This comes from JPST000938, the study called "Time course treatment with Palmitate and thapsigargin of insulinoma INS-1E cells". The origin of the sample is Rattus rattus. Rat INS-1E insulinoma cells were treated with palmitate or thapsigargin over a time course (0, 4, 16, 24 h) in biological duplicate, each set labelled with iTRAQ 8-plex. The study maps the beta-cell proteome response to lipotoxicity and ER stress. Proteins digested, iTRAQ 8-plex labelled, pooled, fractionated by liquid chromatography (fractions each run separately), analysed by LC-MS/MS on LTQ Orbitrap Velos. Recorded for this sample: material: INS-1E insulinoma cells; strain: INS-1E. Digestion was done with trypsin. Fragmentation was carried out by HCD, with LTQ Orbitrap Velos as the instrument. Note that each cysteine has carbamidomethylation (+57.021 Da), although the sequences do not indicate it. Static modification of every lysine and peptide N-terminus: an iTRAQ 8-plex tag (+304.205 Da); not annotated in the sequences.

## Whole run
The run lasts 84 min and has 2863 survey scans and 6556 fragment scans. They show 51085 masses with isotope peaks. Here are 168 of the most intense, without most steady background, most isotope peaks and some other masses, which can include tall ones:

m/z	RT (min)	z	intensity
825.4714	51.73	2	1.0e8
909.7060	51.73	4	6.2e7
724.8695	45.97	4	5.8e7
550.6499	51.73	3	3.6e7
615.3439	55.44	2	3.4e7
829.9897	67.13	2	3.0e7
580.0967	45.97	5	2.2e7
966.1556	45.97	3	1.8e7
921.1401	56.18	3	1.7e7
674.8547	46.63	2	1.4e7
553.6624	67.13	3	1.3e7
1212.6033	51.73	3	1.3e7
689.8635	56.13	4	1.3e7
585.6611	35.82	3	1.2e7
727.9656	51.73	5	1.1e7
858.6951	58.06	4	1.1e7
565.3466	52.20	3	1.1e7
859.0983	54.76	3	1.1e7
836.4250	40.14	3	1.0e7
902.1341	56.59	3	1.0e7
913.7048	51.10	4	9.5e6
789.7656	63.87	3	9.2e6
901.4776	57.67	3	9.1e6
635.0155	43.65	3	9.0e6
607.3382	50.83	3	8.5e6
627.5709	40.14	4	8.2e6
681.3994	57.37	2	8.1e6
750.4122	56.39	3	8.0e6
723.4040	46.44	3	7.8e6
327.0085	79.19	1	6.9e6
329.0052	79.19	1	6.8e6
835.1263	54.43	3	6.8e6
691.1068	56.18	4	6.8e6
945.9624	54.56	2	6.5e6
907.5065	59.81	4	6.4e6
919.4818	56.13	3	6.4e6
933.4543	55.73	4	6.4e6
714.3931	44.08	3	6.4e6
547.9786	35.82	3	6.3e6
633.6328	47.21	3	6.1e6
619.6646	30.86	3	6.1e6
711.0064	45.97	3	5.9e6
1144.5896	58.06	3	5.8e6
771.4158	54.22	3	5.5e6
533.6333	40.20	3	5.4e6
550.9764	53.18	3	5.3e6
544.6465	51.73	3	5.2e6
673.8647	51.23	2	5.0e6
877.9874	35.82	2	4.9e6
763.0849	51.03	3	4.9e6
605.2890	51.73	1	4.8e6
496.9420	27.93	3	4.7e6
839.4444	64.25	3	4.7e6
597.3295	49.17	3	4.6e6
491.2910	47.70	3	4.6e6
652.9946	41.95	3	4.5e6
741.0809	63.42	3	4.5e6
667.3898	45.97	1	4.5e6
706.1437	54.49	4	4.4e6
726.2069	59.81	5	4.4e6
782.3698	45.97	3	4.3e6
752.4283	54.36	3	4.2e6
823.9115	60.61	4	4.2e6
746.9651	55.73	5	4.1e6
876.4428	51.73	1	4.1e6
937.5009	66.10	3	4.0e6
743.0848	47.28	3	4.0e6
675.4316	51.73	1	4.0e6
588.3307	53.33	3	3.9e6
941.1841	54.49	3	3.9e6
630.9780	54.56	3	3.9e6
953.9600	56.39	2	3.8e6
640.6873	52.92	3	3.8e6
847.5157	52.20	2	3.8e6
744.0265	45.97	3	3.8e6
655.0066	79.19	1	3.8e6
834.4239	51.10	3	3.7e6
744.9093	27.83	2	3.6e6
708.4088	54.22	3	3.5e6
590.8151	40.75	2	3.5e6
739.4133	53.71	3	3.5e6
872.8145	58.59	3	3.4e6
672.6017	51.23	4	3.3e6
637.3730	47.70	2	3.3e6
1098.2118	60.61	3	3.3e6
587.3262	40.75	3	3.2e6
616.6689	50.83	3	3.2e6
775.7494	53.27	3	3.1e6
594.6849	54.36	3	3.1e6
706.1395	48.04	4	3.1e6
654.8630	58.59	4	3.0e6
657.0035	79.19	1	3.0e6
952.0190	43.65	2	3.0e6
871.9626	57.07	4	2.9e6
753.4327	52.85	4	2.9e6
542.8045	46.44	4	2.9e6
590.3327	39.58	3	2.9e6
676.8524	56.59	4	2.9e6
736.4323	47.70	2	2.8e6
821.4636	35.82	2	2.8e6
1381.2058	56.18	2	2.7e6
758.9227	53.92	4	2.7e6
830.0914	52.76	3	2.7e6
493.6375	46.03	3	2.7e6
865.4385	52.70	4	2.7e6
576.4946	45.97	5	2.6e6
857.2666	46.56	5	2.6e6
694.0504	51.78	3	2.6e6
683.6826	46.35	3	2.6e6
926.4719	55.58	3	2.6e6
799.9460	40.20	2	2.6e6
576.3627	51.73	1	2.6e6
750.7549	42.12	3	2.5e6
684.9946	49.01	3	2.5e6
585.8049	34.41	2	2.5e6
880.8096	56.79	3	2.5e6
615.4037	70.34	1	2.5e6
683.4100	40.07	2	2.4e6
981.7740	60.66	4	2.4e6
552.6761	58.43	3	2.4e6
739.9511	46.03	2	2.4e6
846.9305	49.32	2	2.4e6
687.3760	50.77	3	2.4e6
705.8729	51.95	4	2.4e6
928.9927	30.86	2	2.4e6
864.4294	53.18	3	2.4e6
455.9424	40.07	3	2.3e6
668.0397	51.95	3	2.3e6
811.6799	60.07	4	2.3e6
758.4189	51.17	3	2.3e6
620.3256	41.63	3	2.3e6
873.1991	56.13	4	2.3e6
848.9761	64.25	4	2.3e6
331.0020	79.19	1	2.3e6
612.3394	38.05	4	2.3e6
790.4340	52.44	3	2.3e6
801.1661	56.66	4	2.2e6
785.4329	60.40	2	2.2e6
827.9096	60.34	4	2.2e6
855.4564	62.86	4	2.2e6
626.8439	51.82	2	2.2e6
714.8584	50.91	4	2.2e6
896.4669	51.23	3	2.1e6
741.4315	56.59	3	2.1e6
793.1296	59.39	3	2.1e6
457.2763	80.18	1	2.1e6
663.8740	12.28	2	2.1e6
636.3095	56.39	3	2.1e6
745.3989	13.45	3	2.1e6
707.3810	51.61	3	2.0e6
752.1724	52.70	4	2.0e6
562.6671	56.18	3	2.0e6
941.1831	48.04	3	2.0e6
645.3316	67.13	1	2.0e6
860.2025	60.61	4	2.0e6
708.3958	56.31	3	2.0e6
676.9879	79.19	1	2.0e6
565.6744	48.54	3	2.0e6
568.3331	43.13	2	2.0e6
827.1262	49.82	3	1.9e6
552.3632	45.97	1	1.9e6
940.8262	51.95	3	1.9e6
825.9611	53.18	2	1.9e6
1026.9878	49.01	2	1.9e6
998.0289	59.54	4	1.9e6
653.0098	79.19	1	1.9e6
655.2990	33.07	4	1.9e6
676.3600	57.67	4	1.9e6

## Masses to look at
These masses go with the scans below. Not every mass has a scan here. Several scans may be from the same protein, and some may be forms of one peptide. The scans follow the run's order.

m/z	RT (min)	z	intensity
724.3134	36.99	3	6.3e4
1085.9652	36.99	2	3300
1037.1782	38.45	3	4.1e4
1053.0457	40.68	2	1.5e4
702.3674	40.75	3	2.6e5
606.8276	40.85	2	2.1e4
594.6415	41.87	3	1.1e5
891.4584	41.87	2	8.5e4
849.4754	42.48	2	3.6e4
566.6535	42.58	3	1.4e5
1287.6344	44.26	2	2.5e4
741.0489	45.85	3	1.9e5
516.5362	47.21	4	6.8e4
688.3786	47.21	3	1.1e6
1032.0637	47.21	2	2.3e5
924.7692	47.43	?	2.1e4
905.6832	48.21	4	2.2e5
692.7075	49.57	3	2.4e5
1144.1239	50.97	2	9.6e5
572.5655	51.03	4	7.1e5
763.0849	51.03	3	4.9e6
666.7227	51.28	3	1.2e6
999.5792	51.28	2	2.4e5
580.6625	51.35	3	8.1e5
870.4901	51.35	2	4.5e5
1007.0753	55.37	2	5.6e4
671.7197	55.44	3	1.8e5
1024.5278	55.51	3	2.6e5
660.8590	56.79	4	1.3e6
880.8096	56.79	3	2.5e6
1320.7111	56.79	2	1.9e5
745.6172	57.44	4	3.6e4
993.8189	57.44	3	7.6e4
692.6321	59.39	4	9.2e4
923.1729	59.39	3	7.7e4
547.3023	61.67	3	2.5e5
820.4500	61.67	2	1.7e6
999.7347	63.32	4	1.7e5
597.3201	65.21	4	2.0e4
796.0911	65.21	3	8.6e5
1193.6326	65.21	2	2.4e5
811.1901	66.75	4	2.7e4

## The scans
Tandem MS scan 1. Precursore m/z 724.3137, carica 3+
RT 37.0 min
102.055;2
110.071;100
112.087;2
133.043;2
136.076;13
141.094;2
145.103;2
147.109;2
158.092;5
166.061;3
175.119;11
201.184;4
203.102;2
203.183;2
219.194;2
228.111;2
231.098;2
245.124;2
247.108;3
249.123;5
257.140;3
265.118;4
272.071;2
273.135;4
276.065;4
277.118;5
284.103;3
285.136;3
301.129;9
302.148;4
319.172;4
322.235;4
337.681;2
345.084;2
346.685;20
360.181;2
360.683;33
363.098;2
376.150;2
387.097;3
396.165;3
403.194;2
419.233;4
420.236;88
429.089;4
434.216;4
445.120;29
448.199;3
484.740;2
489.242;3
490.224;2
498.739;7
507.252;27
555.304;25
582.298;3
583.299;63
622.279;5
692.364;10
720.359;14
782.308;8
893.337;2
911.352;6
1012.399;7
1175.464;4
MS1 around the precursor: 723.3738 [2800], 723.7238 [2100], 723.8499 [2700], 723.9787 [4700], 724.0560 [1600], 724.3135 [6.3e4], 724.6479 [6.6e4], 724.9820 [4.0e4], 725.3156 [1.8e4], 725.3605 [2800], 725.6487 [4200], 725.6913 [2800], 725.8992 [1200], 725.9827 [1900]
Ion assignments: y1 +R at 175.119, y3 +GS at 319.172, y5 +ST at 507.252, y6 +D at 622.279, y7 +C at 782.308, y8 +E at 911.352, y9 +T at 1012.399, y10 +Y at 1175.464, b1 +D at 420.236, b2 +Y at 583.299, b3 +H at 720.359, b3++ at 360.683, b4++ +F at 434.216, b5++ +E at 498.739, y1-NH3 at 158.092, y2-NH3 at 245.124, y3-NH3 at 302.148, y4-NH3 at 403.194, y5-H2O at 489.242, y5-NH3 at 490.224, y8-H2O at 893.337, a2 at 555.304, a3 at 692.364, internal TE-CO at 203.102, internal TE at 231.098, internal YT-H2O at 247.108, internal FE-CO at 249.123, internal HF-CO at 257.140, internal YT at 265.118, internal YH-CO at 273.135, internal CD at 276.065, internal FE at 277.118, internal HF at 285.136, internal YH at 301.129, internal CDS-H2O at 345.084, internal CDS at 363.098, internal YHF at 448.199, E immonium at 102.055, H immonium at 110.071, R-NH3 immonium at 112.087, C(cam) immonium at 133.043, Y immonium at 136.076
Proposed peptides: {"DYHFEYTECDSTGSR": "very strong, 99%"}

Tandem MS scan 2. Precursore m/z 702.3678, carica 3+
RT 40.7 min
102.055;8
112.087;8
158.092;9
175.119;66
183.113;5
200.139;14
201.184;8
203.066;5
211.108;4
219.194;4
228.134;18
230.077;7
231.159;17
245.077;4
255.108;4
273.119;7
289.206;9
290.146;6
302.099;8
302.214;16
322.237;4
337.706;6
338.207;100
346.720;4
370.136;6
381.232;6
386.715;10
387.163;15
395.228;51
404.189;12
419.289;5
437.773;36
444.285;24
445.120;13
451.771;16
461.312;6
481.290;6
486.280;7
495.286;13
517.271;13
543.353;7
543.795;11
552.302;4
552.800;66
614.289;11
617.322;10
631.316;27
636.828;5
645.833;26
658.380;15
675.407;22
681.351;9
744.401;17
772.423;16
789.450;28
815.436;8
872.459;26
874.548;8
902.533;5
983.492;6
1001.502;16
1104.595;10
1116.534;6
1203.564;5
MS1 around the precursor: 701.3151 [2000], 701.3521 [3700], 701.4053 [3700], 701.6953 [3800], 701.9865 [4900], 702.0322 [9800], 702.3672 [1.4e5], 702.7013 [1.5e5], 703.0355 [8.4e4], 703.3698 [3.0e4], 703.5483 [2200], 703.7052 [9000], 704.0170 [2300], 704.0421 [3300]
Ion assignments: y1 +R at 175.119, y2 +D at 290.146, y3 +N at 404.189, y4 +I at 517.271, y5 +N at 631.316, y6 +L at 744.401, y7 +A at 815.436, y8 +G at 872.459, y9 +E at 1001.502, y10 +D at 1116.534, y11 +S at 1203.564, b1 +R at 461.312, b1++ at 231.159, b3 +VD at 675.407, b3++ at 338.207, b4 +N at 789.450, b4++ at 395.228, b5 +L at 902.533, b5++ at 451.771, b6++ +S at 495.286, b7 +D at 1104.595, b7++ at 552.800, b8++ +E at 617.322, b9++ +G at 645.833, b10++ +A at 681.351, y1-NH3 at 158.092, y2-NH3 at 273.119, y3-NH3 at 387.163, y5-NH3 at 614.289, y9-H2O at 983.492, b2-NH3 at 543.353, b3-NH3 at 658.380, b4-NH3 at 772.423, b4-NH3++ at 386.715, b6-H2O++ at 486.280, b7-H2O++ at 543.795, b9-H2O++ at 636.828, a5 at 874.548, internal NL-CO at 200.139, internal SD at 203.066, internal NL at 228.134, internal DN at 230.077, internal DE at 245.077, internal DEG at 302.099, E immonium at 102.055, R-NH3 immonium at 112.087
Proposed peptides: {"RVDNLSDEGALNINDR": "very strong, 99%"}

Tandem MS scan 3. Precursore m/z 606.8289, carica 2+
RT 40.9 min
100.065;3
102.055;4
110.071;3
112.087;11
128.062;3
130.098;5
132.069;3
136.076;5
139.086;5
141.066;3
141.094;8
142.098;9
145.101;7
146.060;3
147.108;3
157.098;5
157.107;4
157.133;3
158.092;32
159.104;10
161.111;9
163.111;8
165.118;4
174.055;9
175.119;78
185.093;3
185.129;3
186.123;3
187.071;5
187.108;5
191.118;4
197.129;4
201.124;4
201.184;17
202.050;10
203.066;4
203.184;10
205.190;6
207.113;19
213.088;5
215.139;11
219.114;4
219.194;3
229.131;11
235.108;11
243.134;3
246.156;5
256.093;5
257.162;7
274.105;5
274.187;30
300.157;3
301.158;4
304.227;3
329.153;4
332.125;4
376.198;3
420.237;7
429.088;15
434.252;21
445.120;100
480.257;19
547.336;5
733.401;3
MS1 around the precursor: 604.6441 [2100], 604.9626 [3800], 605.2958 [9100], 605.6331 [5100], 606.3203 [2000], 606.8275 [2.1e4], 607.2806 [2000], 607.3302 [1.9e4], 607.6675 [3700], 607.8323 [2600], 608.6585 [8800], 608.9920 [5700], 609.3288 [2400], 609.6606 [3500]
Ion assignments: y1 +R at 175.119, y2 +A at 246.156, y4 +SF at 480.257, b1 +E at 434.252, b2 +L at 547.336, b4 +AD at 733.401, y1-H2O at 157.107, y1-NH3 at 158.092, y2-NH3 at 229.131, y3-NH3 at 376.198, internal ADS-H2O at 256.093, internal ADS at 274.105, internal LAD at 300.157, E immonium at 102.055, R-NH3 immonium at 112.087
Proposed peptides: {"ELADSFAR": "very strong, 99%"}

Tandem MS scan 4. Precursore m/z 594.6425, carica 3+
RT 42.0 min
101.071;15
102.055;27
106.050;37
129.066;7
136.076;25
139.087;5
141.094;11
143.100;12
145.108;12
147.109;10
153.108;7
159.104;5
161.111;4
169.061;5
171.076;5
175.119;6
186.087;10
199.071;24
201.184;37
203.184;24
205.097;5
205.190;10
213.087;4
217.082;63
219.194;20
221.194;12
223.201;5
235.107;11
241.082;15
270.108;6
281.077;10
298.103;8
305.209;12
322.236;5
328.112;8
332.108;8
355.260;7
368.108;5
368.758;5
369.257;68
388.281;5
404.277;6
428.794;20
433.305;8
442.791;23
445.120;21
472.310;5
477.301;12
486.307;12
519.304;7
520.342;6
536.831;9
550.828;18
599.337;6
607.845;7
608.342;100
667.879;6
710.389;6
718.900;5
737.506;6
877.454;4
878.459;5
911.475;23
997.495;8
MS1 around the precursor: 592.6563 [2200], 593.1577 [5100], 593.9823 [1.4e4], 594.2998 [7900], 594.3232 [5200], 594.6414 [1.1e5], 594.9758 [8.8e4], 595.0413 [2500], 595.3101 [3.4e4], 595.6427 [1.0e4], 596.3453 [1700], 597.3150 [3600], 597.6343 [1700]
Ion assignments: y1 +S at 106.050, b1 +K at 737.506, b1++ at 369.257, b2++ +F at 442.791, b3++ +S at 486.307, b4++ +E at 550.828, b5++ +D at 608.342, b7++ +FG at 710.389, y2-H2O at 217.082, b3-H2O++ at 477.301, b5-H2O++ at 599.337, internal SED at 332.108, Q immonium at 101.071, E immonium at 102.055, whole tag at 305.209
Proposed peptides: {"KFSEDFGQES": "very strong, 99%"}

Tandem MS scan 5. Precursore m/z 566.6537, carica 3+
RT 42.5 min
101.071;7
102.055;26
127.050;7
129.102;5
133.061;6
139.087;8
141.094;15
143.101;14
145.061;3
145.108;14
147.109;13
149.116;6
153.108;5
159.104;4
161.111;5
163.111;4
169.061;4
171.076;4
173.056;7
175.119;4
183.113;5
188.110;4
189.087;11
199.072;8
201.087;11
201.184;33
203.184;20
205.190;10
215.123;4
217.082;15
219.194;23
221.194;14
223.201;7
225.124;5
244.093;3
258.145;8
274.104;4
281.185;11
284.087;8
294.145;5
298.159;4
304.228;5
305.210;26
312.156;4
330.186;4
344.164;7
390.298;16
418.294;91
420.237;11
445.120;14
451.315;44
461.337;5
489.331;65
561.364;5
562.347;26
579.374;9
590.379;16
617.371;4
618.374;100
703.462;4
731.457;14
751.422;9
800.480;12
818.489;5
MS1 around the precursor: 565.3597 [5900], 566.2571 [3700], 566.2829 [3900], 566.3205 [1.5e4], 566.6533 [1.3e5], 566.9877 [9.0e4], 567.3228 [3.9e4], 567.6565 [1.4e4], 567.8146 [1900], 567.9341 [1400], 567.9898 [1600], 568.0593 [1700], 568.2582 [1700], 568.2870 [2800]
Ion assignments: y1 +K at 451.315, y2 +Q at 579.374, y4 +GD at 751.422, b1 +I at 418.294, b2 +A at 489.331, b3 +E at 618.374, b4 +L at 731.457, b5 +S at 818.489, y2-H2O at 561.364, y2-NH3 at 562.347, b5-H2O at 800.480, a1 at 390.298, a2 at 461.337, a3 at 590.379, a4 at 703.462, internal GD-CO at 145.061, internal GD at 173.056, internal SE-CO at 189.087, internal SE-H2O at 199.072, internal AE at 201.087, internal SE at 217.082, internal DQ at 244.093, internal SEG at 274.104, Q immonium at 101.071, E immonium at 102.055, whole tag at 305.210
Proposed peptides: {"IAELSEGDQK": "very strong, 99%"}

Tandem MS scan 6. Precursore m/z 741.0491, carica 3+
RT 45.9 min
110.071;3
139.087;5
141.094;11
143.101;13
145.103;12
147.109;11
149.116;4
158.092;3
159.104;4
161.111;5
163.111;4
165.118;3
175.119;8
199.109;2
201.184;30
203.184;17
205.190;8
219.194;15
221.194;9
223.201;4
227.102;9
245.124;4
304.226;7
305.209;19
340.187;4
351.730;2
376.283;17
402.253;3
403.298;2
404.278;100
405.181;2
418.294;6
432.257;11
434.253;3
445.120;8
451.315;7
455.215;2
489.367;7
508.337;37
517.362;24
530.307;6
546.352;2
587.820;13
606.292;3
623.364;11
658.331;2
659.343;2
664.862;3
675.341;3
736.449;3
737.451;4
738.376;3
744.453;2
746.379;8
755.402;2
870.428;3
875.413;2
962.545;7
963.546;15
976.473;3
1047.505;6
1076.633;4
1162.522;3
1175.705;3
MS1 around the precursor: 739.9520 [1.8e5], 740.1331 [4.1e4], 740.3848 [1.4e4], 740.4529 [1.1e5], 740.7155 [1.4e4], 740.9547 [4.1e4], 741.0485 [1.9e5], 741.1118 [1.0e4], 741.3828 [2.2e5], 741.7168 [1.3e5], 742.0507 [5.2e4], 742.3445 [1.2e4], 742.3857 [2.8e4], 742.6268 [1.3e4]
Ion assignments: y1 +R at 175.119, y4 +GLS at 432.257, y6 +NE at 675.341, y7 +A at 746.379, y8 +E at 875.413, y9 +T at 976.473, y10 +A at 1047.505, y11 +D at 1162.522, b1 +L at 418.294, b2 +Q at 546.352, b3++ +R at 351.730, b6++ +ELD at 530.307, b7++ +D at 587.820, b10++ +ATE at 738.376, y1-NH3 at 158.092, y2-NH3 at 245.124, b9-H2O++ at 664.862, whole tag at 305.209
Proposed peptides: {"LQRELDDATEANEGLSR": "very strong, 99%"}

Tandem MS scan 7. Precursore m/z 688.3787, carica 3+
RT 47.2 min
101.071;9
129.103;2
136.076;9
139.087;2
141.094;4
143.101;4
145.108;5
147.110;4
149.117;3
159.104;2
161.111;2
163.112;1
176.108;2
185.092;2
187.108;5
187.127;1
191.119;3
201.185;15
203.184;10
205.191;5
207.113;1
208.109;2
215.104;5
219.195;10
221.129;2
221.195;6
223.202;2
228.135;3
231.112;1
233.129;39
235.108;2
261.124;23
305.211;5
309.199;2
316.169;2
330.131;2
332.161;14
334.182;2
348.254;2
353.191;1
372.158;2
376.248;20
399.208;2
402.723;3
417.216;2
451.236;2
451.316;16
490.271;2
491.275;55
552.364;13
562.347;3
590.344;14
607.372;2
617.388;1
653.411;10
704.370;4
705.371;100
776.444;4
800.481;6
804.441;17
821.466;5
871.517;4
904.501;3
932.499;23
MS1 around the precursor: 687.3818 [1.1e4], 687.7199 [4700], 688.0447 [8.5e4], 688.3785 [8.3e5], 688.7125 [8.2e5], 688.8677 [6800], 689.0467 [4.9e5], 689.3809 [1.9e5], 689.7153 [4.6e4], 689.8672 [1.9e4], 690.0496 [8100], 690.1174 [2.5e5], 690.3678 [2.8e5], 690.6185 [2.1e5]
Ion assignments: y1 +K at 451.316, y2 +T at 552.364, y3 +T at 653.411, y4 +F at 800.481, y5 +A at 871.517, b1 +A at 376.248, b2 +D at 491.275, b3 +V at 590.344, b4 +D at 705.371, b5 +V at 804.441, b6 +Q at 932.499, a1 at 348.254, a3 at 562.347, a5 at 776.444, a6 at 904.501, internal DV-CO at 187.108, internal YA-CO at 207.113, internal DV at 215.104, internal VQ at 228.135, internal PY-CO at 233.129, internal YA at 235.108, internal PY at 261.124, internal DVD at 330.131, internal PYA at 332.161, Q immonium at 101.071, Y immonium at 136.076, whole tag at 305.211
Proposed peptides: {"ADVDVQPYAFTTK": "very strong, 99%"}

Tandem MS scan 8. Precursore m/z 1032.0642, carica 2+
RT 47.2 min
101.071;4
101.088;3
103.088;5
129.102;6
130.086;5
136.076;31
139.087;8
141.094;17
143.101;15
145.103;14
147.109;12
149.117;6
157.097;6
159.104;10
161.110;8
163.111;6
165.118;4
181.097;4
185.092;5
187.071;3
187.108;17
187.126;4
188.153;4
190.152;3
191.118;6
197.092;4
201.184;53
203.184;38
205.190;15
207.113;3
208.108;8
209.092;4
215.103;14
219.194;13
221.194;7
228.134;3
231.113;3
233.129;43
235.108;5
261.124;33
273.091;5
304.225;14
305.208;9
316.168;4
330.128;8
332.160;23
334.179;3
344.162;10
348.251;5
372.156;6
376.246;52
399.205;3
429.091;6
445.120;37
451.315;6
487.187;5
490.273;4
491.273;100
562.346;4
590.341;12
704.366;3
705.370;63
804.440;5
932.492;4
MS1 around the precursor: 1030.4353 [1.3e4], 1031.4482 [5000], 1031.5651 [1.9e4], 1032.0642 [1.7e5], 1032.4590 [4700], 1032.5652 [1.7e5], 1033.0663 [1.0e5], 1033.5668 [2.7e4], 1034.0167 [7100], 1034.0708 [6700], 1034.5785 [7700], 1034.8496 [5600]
The same neutral mass as scan 7, at another charge and at about the same time. Recurring here: that scan's b1, b2, b3, b4, b5, b6 and y1.
Ion assignments: y1 +K at 451.315, b1 +A at 376.246, b2 +D at 491.273, b3 +V at 590.341, b4 +D at 705.370, b5 +V at 804.440, b6 +Q at 932.492, a1 at 348.251, a3 at 562.346, internal DVD at 330.128, internal PYA at 332.160, Q immonium at 101.071, Y immonium at 136.076, whole tag at 305.208
Proposed peptides: {"ADVDVQPYAFTTK": "very strong, 99%"}

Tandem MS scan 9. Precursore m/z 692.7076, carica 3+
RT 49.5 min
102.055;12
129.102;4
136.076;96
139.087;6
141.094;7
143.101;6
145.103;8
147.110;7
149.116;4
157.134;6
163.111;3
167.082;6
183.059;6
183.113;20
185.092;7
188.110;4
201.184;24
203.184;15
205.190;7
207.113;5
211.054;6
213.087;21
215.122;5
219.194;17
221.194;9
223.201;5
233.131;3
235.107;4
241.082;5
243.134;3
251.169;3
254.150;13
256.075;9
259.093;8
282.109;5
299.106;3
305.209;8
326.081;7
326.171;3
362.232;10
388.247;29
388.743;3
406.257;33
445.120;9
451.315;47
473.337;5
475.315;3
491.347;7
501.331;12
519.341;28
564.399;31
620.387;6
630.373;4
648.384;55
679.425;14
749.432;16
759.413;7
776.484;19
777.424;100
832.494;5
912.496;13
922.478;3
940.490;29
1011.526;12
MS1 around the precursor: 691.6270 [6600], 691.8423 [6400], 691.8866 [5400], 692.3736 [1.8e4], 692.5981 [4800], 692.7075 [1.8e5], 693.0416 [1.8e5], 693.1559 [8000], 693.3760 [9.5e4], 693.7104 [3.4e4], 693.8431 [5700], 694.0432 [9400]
Ion assignments: -
Proposed peptides: unknown

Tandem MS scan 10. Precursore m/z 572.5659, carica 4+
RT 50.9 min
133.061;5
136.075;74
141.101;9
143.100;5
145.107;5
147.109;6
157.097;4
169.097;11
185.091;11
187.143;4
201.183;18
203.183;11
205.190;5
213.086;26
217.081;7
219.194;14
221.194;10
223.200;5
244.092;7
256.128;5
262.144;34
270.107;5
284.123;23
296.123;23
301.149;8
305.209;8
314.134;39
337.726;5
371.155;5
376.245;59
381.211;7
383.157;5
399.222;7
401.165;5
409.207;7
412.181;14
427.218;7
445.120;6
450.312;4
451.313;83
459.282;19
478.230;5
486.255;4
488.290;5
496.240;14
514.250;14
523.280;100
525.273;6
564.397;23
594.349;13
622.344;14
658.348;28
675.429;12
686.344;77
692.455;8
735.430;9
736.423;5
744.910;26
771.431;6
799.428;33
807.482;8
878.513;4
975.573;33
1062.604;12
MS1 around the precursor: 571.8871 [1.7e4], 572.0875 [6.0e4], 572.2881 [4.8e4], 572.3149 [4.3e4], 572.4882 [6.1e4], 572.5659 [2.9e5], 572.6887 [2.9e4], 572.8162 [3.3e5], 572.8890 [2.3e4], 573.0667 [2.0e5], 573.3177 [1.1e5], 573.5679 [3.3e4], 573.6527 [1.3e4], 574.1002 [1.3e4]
Ion assignments: y1 +K at 451.313, y2 +L at 564.397, y3 +Q at 692.455, y4 +D at 807.482, y5 +A at 878.513, y6 +P at 975.573, y6++ at 488.290, y7 +S at 1062.604, y11++ at 744.910, b1 +A at 376.245, b2 +M(+15.99) at 523.280, b3 +Y at 686.344, b4 +L at 799.428, y3-NH3 at 675.429, b2-CH4SO at 459.282, b3-CH4SO at 622.344, b4-CH4SO at 735.430, a3 at 658.348, a4 at 771.431, internal PA-CO at 141.101, internal SP-CO at 157.097, internal PA at 169.097, internal SP at 185.091, internal PD at 213.086, internal DT at 217.081, internal DQ at 244.092, internal SPA at 256.128, internal PAD at 284.123, internal PDT-H2O at 296.123, internal PDT at 314.134, internal SPAD at 371.155, internal TLSP at 399.222, internal PADQ at 412.181, internal LPDT at 427.218, internal PDTLS at 514.250, Y immonium at 136.075, whole tag at 305.209, b4-CH4SO isotope at 736.423
Proposed peptides: {"AM(+15.99)YLPDTLSPADQLK": "very strong, 99%"}

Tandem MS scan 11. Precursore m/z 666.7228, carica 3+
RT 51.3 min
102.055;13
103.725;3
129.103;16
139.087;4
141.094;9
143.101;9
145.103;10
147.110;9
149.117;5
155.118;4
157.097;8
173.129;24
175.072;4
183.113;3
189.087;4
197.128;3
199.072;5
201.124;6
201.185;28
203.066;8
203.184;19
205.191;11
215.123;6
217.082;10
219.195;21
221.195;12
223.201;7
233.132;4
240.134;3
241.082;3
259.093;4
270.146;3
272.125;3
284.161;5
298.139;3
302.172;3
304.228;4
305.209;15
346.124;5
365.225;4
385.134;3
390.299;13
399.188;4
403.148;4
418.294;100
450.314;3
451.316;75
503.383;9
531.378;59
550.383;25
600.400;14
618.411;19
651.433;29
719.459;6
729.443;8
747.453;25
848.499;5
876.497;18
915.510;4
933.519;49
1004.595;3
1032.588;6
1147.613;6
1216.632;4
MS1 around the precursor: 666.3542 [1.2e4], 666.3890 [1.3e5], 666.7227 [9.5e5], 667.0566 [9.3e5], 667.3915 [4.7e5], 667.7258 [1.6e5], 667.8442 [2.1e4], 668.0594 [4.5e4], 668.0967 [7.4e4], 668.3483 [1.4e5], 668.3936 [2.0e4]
Ion assignments: y1 +K at 451.316, y2 +V at 550.383, y3 +T at 651.433, b1 +L at 418.294, b2 +I at 531.378, b3 +S at 618.411, b4 +E at 747.453, b5 +E at 876.497, b6 +G at 933.519, b7 +V at 1032.588, b8 +D at 1147.613, b3-H2O at 600.400, b4-H2O at 729.443, b6-H2O at 915.510, b9-H2O at 1216.632, a1 at 390.299, a2 at 503.383, a4 at 719.459, a5 at 848.499, a7 at 1004.595, internal GV-CO at 129.103, internal GV at 157.097, internal IS-CO at 173.129, internal DS-CO at 175.072, internal IS-H2O at 183.113, internal SE-CO at 189.087, internal SE-H2O at 199.072, internal IS at 201.124, internal DS at 203.066, internal SE at 217.082, internal EE-H2O at 241.082, internal EE at 259.093, internal GVD at 272.125, internal SLT-H2O at 284.161, internal SLT at 302.172, internal SEE at 346.124, internal SEEG at 403.148, E immonium at 102.055, whole tag at 305.209
Proposed peptides: {"LISEEGVDSLTVK": "very strong, 99%"}

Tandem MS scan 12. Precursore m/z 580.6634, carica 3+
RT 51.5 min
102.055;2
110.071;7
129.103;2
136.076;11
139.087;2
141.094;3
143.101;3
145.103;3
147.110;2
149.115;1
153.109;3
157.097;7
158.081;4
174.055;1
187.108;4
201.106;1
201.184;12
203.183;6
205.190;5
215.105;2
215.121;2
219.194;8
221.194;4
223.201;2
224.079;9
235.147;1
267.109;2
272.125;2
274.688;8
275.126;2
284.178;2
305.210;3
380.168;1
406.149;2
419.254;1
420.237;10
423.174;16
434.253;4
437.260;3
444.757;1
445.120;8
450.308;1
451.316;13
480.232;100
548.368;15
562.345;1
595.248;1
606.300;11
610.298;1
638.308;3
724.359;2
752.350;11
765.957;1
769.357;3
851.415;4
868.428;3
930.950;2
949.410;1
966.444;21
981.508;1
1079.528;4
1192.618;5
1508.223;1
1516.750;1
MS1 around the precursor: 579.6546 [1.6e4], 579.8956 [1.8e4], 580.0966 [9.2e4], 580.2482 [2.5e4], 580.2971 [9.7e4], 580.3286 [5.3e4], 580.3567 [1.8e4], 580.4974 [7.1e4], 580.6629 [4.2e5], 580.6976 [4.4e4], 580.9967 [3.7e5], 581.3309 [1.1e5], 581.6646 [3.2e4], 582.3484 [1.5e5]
Ion assignments: y1 +K at 451.316, y2 +P at 548.368, y2++ at 274.688, b1 +D at 420.237, b2 +W(+31.99) at 638.308, b3 +N at 752.350, b4 +V at 851.415, b5 +D at 966.444, b6 +L at 1079.528, b7 +I at 1192.618, b5-NH3 at 949.410, a3 at 724.359, whole tag at 305.210
Proposed peptides: {"DW(+31.99)NVDLIPK": "strong, 90%"}

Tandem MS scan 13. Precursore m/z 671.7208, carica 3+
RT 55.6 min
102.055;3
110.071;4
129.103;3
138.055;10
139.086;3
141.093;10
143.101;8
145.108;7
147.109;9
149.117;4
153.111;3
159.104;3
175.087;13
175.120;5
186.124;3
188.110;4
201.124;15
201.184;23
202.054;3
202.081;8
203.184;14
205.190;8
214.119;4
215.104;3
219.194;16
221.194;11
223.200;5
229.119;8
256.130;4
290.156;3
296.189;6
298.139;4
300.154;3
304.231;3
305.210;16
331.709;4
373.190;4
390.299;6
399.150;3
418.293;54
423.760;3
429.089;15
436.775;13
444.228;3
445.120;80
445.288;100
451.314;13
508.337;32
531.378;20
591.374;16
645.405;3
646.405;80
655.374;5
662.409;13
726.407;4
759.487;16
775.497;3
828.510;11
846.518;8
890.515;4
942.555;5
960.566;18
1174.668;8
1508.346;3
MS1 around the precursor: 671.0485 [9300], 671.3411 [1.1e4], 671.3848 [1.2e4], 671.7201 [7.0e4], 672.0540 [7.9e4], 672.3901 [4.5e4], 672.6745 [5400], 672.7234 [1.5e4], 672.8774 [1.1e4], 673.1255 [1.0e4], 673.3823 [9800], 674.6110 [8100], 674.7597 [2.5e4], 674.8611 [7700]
Ion assignments: y1 +K at 451.314, y2 +G at 508.337, y3 +M(+15.99) at 655.374, y4 +A at 726.407, b1 +I at 418.293, b2 +L at 531.378, b3 +D at 646.405, b4 +I at 759.487, b5 +S at 846.518, b6 +N at 960.566, y3-CH4SO at 591.374, y4-CH4SO at 662.409, y5-CH4SO at 775.497, y6-CH4SO at 890.515, b5-H2O at 828.510, b6-H2O at 942.555, a1 at 390.299, internal DLA at 300.154, whole tag at 305.210
Proposed peptides: {"ILDISNVDLAM(+15.99)GK": "very strong, 99%"}

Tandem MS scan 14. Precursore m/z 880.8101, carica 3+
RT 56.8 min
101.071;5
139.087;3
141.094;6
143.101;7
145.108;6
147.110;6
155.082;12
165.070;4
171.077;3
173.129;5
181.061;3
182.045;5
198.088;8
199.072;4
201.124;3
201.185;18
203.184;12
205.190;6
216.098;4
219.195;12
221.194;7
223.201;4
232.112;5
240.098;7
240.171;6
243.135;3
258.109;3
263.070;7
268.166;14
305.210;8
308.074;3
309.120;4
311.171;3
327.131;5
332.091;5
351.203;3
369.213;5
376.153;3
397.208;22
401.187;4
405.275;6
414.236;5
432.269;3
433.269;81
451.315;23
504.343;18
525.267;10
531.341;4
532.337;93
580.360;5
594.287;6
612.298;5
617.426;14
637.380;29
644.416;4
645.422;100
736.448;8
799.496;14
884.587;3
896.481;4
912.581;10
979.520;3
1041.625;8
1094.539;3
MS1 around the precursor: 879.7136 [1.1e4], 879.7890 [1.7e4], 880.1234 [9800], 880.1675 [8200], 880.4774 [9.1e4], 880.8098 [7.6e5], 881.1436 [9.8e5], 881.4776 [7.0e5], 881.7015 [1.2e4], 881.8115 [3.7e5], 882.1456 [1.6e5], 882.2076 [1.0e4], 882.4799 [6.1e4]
Ion assignments: y1 +K at 451.315, y2 +E at 580.360, y3 +G at 637.380, y4 +V at 736.448, y5 +C at 896.481, b1 +Q at 433.269, b2 +V at 532.337, b3 +I at 645.422, b5 +PG at 799.496, b6 +L at 912.581, b7 +E at 1041.625, y6-CH4SO at 979.520, y7-CH4SO at 1094.539, a1 at 405.275, a2 at 504.343, a3 at 617.426, a6 at 884.587, internal PG at 155.082, internal SL-CO at 173.129, internal QS-H2O at 198.088, internal SL at 201.124, internal QS at 216.098, internal EQ-H2O at 240.098, internal LE at 243.135, internal EQ at 258.109, internal DM(+15.99) at 263.070, internal IPG at 268.166, internal M(+15.99)C at 308.074, internal LDM(+15.99) at 376.153, internal PGLE at 397.208, internal PGLEQ at 525.267, internal PGLEQS at 612.298, Q immonium at 101.071, whole tag at 305.210
Proposed peptides: {"QVIPGLEQSLLDM(+15.99)CVGEK": "very strong, 99%"}

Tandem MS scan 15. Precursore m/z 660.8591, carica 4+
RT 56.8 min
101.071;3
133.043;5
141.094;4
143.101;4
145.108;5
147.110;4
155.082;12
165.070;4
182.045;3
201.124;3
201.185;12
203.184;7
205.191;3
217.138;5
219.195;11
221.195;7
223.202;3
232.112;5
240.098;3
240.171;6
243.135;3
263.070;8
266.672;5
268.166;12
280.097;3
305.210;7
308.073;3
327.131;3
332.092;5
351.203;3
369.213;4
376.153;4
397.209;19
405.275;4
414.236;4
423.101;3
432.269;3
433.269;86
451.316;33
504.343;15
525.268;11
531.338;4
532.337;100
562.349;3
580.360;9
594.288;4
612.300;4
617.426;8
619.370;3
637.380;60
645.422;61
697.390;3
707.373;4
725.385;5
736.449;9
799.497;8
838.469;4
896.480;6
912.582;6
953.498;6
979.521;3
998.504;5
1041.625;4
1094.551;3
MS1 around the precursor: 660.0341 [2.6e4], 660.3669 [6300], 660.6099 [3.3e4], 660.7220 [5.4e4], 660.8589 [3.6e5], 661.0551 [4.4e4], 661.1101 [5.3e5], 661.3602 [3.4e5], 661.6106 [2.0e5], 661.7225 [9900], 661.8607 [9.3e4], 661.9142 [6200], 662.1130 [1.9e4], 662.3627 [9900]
The same neutral mass as scan 14, in a different charge state and at about the same time. Shared peaks include scan 14's b5, b6, b7, y1, y2, y3, y4 and y5.
Ion assignments: y1 +K at 451.316, y2 +E at 580.360, y3 +G at 637.380, y4 +V at 736.449, y5 +C at 896.480, y15++ at 998.504, b1 +Q at 433.269, b2 +V at 532.337, b3 +I at 645.422, b5 +PG at 799.497, b6 +L at 912.582, b7 +E at 1041.625, y2-H2O at 562.349, y3-H2O at 619.370, y6-CH4SO at 979.521, y7-CH4SO at 1094.551, a1 at 405.275, a2 at 504.343, a3 at 617.426, internal PG at 155.082, internal SL at 201.124, internal LE at 243.135, internal DM(+15.99) at 263.070, internal IPG at 268.166, internal M(+15.99)C at 308.073, internal LDM(+15.99) at 376.153, internal PGLE at 397.209, internal DM(+15.99)C at 423.101, internal PGLEQ at 525.268, internal PGLEQS at 612.300, Q immonium at 101.071, C(cam) immonium at 133.043, whole tag at 305.210
Proposed peptides: {"QVIPGLEQSLLDM(+15.99)CVGEK": "very strong, 99%"}

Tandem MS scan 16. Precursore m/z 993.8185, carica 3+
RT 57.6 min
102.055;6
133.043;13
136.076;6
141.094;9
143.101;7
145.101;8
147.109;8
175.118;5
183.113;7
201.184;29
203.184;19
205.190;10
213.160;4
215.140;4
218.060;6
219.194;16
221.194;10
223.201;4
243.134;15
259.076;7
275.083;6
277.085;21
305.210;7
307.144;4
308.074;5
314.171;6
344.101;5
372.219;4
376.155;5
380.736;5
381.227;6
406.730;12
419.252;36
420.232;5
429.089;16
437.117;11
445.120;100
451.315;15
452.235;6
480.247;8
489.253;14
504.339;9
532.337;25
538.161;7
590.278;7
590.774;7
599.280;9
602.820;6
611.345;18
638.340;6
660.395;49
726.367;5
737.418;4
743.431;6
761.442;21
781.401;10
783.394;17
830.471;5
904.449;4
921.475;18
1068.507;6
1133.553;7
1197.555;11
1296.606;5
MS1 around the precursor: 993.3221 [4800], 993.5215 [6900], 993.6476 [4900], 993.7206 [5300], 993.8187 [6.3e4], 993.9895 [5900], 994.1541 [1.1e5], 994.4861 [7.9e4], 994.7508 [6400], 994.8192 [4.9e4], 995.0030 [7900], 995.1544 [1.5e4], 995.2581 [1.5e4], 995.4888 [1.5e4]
Ion assignments: y1 +K at 451.315, y2 +C at 611.345, y3 +D at 726.367, y4 +G at 783.394, b1 +N at 419.252, b2 +L at 532.337, b3 +Q at 660.395, b4 +T at 761.442, b5 +C at 921.475, b6 +M(+15.99) at 1068.507, b7 +E at 1197.555, b8 +V at 1296.606, b4-H2O at 743.431, b5-NH3 at 904.449, b7-CH4SO at 1133.553, a2 at 504.339, internal CGG at 275.083, internal LEA at 314.171, internal M(+15.99)EV at 376.155, internal CM(+15.99)E at 437.117, internal TCM(+15.99)E at 538.161, E immonium at 102.055, C(cam) immonium at 133.043, whole tag at 305.210
Proposed peptides: {"NLQTCM(+15.99)EVLEALCGGSLGDCK": "very strong, 99%"}

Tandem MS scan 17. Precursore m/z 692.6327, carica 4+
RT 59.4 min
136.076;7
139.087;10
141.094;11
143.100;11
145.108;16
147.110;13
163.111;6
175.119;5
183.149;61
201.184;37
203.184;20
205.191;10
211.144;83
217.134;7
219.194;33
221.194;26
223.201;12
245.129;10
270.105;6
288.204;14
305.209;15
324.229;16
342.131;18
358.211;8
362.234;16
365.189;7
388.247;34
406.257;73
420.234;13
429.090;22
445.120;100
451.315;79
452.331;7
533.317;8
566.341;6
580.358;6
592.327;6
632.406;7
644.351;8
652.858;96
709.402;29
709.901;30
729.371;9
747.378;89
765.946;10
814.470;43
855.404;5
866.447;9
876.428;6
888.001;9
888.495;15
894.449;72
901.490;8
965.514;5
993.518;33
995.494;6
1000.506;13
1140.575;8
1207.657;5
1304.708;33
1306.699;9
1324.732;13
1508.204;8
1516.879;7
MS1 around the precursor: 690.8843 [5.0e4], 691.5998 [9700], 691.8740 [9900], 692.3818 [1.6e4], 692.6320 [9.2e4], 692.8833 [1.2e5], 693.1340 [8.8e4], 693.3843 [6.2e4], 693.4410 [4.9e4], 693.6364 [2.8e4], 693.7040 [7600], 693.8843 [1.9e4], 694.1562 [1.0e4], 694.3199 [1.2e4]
Ion assignments: y1 +K at 451.315, y2 +D at 566.341, y7 at 1207.657, y8 +P at 1304.708, y8++ at 652.858, y9++ +L at 709.402, y10++ +L at 765.946, y11++ +P at 814.470, y12++ +F at 888.001, y12+++ at 592.327, b1 +T at 406.257, b4 +PED at 747.378, b5 +F at 894.449, b6 +V at 993.518, b7 +F at 1140.575, y8-NH3++ at 644.351, b4-H2O at 729.371, b5-H2O at 876.428, a5 at 866.447, a6 at 965.514, internal PL-CO at 183.149, internal PL at 211.144, internal FP-CO at 217.134, internal FP at 245.129, internal PLL at 324.229, internal PED at 342.131, internal FPL at 358.211, whole tag at 305.209, y9++ isotope at 709.901, y12++ isotope at 888.495
Proposed peptides: {"TPEDFVFPLLPNEELRDK": "very strong, 99%"}

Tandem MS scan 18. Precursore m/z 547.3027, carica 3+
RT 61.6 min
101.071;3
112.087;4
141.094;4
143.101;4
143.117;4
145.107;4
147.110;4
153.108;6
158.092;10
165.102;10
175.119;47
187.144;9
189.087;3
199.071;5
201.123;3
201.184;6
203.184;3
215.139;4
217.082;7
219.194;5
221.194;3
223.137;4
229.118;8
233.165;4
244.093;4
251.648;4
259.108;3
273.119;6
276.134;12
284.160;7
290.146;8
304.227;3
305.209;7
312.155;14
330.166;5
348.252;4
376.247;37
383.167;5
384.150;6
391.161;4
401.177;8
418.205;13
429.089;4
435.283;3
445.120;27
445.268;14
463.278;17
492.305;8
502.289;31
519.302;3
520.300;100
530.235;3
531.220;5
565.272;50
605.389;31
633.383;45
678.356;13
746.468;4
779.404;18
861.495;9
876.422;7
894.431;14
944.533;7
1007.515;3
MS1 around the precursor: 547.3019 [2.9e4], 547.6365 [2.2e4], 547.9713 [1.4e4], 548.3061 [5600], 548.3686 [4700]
Ion assignments: y1 +R at 175.119, y2 +D at 290.146, y3 +Q at 418.205, y4 +F at 565.272, y5 +L at 678.356, y6 +T at 779.404, y7 +D at 894.431, y8 +I at 1007.515, b1 +A at 376.247, b2 +S at 463.278, b3 +G at 520.300, b4 +I at 633.383, b5 +I at 746.468, b6 +D at 861.495, y1-NH3 at 158.092, y2-NH3 at 273.119, y3-NH3 at 401.177, y7-H2O at 876.422, b2-H2O at 445.268, b3-H2O at 502.289, b7-H2O at 944.533, a1 at 348.252, a2 at 435.283, a3 at 492.305, a4 at 605.389, internal TL-CO at 187.144, internal DT-CO at 189.087, internal DT-H2O at 199.071, internal ID-CO at 201.123, internal TL at 215.139, internal DT at 217.082, internal ID at 229.118, internal QD at 244.093, internal FQ at 276.134, internal IDT-H2O at 312.155, internal IDT at 330.166, internal FQD at 391.161, Q immonium at 101.071, R-NH3 immonium at 112.087, whole tag at 305.209
Proposed peptides: {"ASGIIDTLFQDR": "very strong, 99%"}

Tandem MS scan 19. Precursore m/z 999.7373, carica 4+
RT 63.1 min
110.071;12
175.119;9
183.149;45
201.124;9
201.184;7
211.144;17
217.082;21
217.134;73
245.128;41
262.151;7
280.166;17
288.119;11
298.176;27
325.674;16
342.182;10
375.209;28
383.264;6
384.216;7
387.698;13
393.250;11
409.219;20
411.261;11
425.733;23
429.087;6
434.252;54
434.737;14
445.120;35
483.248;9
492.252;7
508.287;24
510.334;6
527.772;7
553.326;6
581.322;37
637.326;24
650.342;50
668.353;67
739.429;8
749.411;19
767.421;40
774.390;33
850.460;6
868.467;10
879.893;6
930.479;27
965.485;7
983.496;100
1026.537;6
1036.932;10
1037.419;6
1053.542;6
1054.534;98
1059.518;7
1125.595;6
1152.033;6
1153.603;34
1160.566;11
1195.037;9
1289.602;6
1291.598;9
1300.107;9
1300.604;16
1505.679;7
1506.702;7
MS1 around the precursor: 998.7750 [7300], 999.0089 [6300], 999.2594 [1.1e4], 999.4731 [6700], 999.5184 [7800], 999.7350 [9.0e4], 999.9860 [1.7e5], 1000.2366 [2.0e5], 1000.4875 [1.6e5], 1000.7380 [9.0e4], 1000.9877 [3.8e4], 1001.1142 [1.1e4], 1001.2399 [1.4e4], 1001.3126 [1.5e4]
Ion assignments: y1 +R at 175.119, y2 +S at 262.151, y3 +F at 409.219, y4 +V at 508.287, y5 +E at 637.326, y6 +H at 774.390, y6++ at 387.698, y8 +GV at 930.479, y9 +E at 1059.518, y10 +T at 1160.566, y11 +E at 1289.602, y13 +SE at 1505.679, y20++ at 1195.037, y22++ +PI at 1300.107, b1 +E at 434.252, b2 +F at 581.322, b3 +S at 668.353, b4 +V at 767.421, b5 +T at 868.467, b6 +D at 983.496, b7 +A at 1054.534, b8 +V at 1153.603, y2-NH3 at 245.128, y17-NH3++ at 1036.932, y22-NH3++ at 1291.598, b3-H2O at 650.342, b4-H2O at 749.411, b5-H2O at 850.460, b6-H2O at 965.485, a2 at 553.326, a4 at 739.429, a7 at 1026.537, a8 at 1125.595, internal PI-CO at 183.149, internal VT at 201.124, internal PI at 211.144, internal TD at 217.082, internal PIS-H2O at 280.166, internal TDA at 288.119, internal PIS at 298.176, internal PFP at 342.182, internal PISL at 411.261, internal PISLV at 510.334, H immonium at 110.071, y17-NH3++ isotope at 1037.419, y22++ isotope at 1300.604, y13 isotope at 1506.702
Proposed peptides: {"EFSVTDAVPFPISLVW(+31.99)NHDSEETEGVHEVFSR": "moderate, 80%"}

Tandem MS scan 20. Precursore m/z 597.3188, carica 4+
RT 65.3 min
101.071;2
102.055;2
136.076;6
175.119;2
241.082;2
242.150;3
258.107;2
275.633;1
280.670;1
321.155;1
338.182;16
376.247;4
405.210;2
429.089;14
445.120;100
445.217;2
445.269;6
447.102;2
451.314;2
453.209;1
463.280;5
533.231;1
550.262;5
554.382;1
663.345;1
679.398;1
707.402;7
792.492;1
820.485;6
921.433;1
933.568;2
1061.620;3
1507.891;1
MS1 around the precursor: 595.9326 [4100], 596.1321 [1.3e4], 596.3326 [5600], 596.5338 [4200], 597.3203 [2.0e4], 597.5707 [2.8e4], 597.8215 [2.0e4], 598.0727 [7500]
Ion assignments: y1 +R at 175.119, y2 +Y at 338.182, y3 +D at 453.209, y4 +P at 550.262, y4++ at 275.633, y5 +I at 663.345, y7 +EE at 921.433, b1 +A at 376.247, b2 +S at 463.280, b4 +PF at 707.402, b5 +L at 820.485, b6 +L at 933.568, b7 +Q at 1061.620, y2-NH3 at 321.155, y4-NH3 at 533.231, b2-H2O at 445.269, a4 at 679.398, a5 at 792.492, internal LQY at 405.210, Q immonium at 101.071, E immonium at 102.055, Y immonium at 136.076
Proposed peptides: {"ASPFLLQYIQEEIPDYR": "very strong, 99%"}

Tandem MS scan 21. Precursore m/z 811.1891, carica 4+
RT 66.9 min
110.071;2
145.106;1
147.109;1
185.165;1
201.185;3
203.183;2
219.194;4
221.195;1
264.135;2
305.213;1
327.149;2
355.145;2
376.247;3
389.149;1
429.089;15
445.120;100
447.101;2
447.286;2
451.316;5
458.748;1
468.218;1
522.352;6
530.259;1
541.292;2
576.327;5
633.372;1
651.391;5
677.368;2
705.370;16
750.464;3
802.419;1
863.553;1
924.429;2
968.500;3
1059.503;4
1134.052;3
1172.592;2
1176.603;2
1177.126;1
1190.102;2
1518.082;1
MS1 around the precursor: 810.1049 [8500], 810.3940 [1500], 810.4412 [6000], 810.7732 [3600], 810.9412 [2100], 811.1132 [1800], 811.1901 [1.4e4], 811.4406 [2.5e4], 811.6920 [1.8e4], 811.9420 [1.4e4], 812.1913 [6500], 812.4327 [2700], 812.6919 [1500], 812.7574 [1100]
Ion assignments: y1 +K at 451.316, y2 +A at 522.352, y3 +E at 651.391, y4 +V at 750.464, y5 +L at 863.553, b1 +A at 376.247, b2 +A at 447.286, b3 +E at 576.327, b4 +E at 705.370, b5 +P at 802.419, b7 +PC at 1059.503, b8 +I at 1172.592, b19++ at 1190.102, a4 at 677.368, internal PPC at 355.145, internal LCD at 389.149, H immonium at 110.071, whole tag at 305.213
Proposed peptides: {"AAEEPPCIIAVLCDLHDGLLVEAK": "very strong, 99%"}

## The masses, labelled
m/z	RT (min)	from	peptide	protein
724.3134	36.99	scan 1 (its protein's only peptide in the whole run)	DYHFEYTECDSTGSR	Elapor2 (rests on one peptide)
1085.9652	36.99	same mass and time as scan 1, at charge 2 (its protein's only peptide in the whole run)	DYHFEYTECDSTGSR	Elapor2 (rests on one peptide)
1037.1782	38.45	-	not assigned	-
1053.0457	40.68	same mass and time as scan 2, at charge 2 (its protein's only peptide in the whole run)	RVDNLSDEGALNINDR	Sec24a (rests on one peptide)
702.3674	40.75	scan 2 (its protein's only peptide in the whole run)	RVDNLSDEGALNINDR	Sec24a (rests on one peptide)
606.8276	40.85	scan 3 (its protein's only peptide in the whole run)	ELADSFAR	Hip1 (rests on one peptide)
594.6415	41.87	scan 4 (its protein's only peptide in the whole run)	KFSEDFGQES	Vps4a (rests on one peptide)
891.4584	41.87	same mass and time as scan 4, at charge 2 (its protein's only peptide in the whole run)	KFSEDFGQES	Vps4a (rests on one peptide)
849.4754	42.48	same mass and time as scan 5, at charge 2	IAELSEGDQK	GTP-binding protein 4 (A6KN11)
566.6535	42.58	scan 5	IAELSEGDQK	GTP-binding protein 4 (A6KN11)
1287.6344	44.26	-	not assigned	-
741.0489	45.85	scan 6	LQRELDDATEANEGLSR	Myh10
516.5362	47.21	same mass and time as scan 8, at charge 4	ADVDVQPYAFTTK	GTP-binding protein 4 (A6KN11)
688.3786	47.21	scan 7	ADVDVQPYAFTTK	GTP-binding protein 4 (A6KN11)
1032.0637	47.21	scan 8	ADVDVQPYAFTTK	GTP-binding protein 4 (A6KN11)
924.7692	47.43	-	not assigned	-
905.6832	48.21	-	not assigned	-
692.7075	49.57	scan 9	not assigned	-
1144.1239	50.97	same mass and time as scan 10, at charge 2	AM(+15.99)YLPDTLSPADQLK	Letm1
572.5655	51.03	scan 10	AM(+15.99)YLPDTLSPADQLK	Letm1
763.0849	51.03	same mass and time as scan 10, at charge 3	AM(+15.99)YLPDTLSPADQLK	Letm1
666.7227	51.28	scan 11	LISEEGVDSLTVK	Letm1
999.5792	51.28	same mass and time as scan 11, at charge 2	LISEEGVDSLTVK	Letm1
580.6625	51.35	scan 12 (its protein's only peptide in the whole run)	DW(+31.99)NVDLIPK	Gdi2 (or a close relative) (rests on one peptide)
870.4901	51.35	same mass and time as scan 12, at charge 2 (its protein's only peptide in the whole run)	DW(+31.99)NVDLIPK	Gdi2 (or a close relative) (rests on one peptide)
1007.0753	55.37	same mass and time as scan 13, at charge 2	ILDISNVDLAM(+15.99)GK	Timm44
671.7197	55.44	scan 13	ILDISNVDLAM(+15.99)GK	Timm44
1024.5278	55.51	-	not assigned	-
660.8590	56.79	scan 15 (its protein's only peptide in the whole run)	QVIPGLEQSLLDM(+15.99)CVGEK	Fkbp11 (rests on one peptide)
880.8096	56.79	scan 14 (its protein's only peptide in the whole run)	QVIPGLEQSLLDM(+15.99)CVGEK	Fkbp11 (rests on one peptide)
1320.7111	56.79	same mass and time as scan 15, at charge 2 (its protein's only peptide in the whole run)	QVIPGLEQSLLDM(+15.99)CVGEK	Fkbp11 (rests on one peptide)
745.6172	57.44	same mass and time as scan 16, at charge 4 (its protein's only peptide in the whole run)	NLQTCM(+15.99)EVLEALCGGSLGDCK	Naa15 (rests on one peptide)
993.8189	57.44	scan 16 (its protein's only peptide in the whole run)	NLQTCM(+15.99)EVLEALCGGSLGDCK	Naa15 (rests on one peptide)
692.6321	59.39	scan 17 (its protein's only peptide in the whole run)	TPEDFVFPLLPNEELRDK	Arih2 (rests on one peptide)
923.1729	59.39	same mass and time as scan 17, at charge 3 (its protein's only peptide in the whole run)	TPEDFVFPLLPNEELRDK	Arih2 (rests on one peptide)
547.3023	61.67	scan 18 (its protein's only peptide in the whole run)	ASGIIDTLFQDR	Clu (rests on one peptide)
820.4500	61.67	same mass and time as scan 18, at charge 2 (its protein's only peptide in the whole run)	ASGIIDTLFQDR	Clu (rests on one peptide)
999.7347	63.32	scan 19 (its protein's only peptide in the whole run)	EFSVTDAVPFPISLVW(+31.99)NHDSEETEGVHEVFSR (uncertain)	Hsph1, if the peptide is right (rests on one peptide)
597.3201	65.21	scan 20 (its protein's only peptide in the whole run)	ASPFLLQYIQEEIPDYR	Prpsap2 (rests on one peptide)
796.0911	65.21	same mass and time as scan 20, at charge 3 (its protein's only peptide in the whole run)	ASPFLLQYIQEEIPDYR	Prpsap2 (rests on one peptide)
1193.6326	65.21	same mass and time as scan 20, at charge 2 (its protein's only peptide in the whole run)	ASPFLLQYIQEEIPDYR	Prpsap2 (rests on one peptide)
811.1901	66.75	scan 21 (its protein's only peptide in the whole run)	AAEEPPCIIAVLCDLHDGLLVEAK	Rbl1 (rests on one peptide)

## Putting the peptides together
- Scans 5, 7 and 8: 2 peptides of GTP-binding protein 4 (rCG_30555, A6KN11, Rattus norvegicus). These scans cover residues 191-203 and 296-305 of its 371 residues.
- Scans 10 and 11: 2 peptides of Mitochondrial proton/calcium exchanger protein (Letm1, Q5XIN6, Rattus norvegicus). These scans cover residues 360-372 and 419-433 of its 739 residues.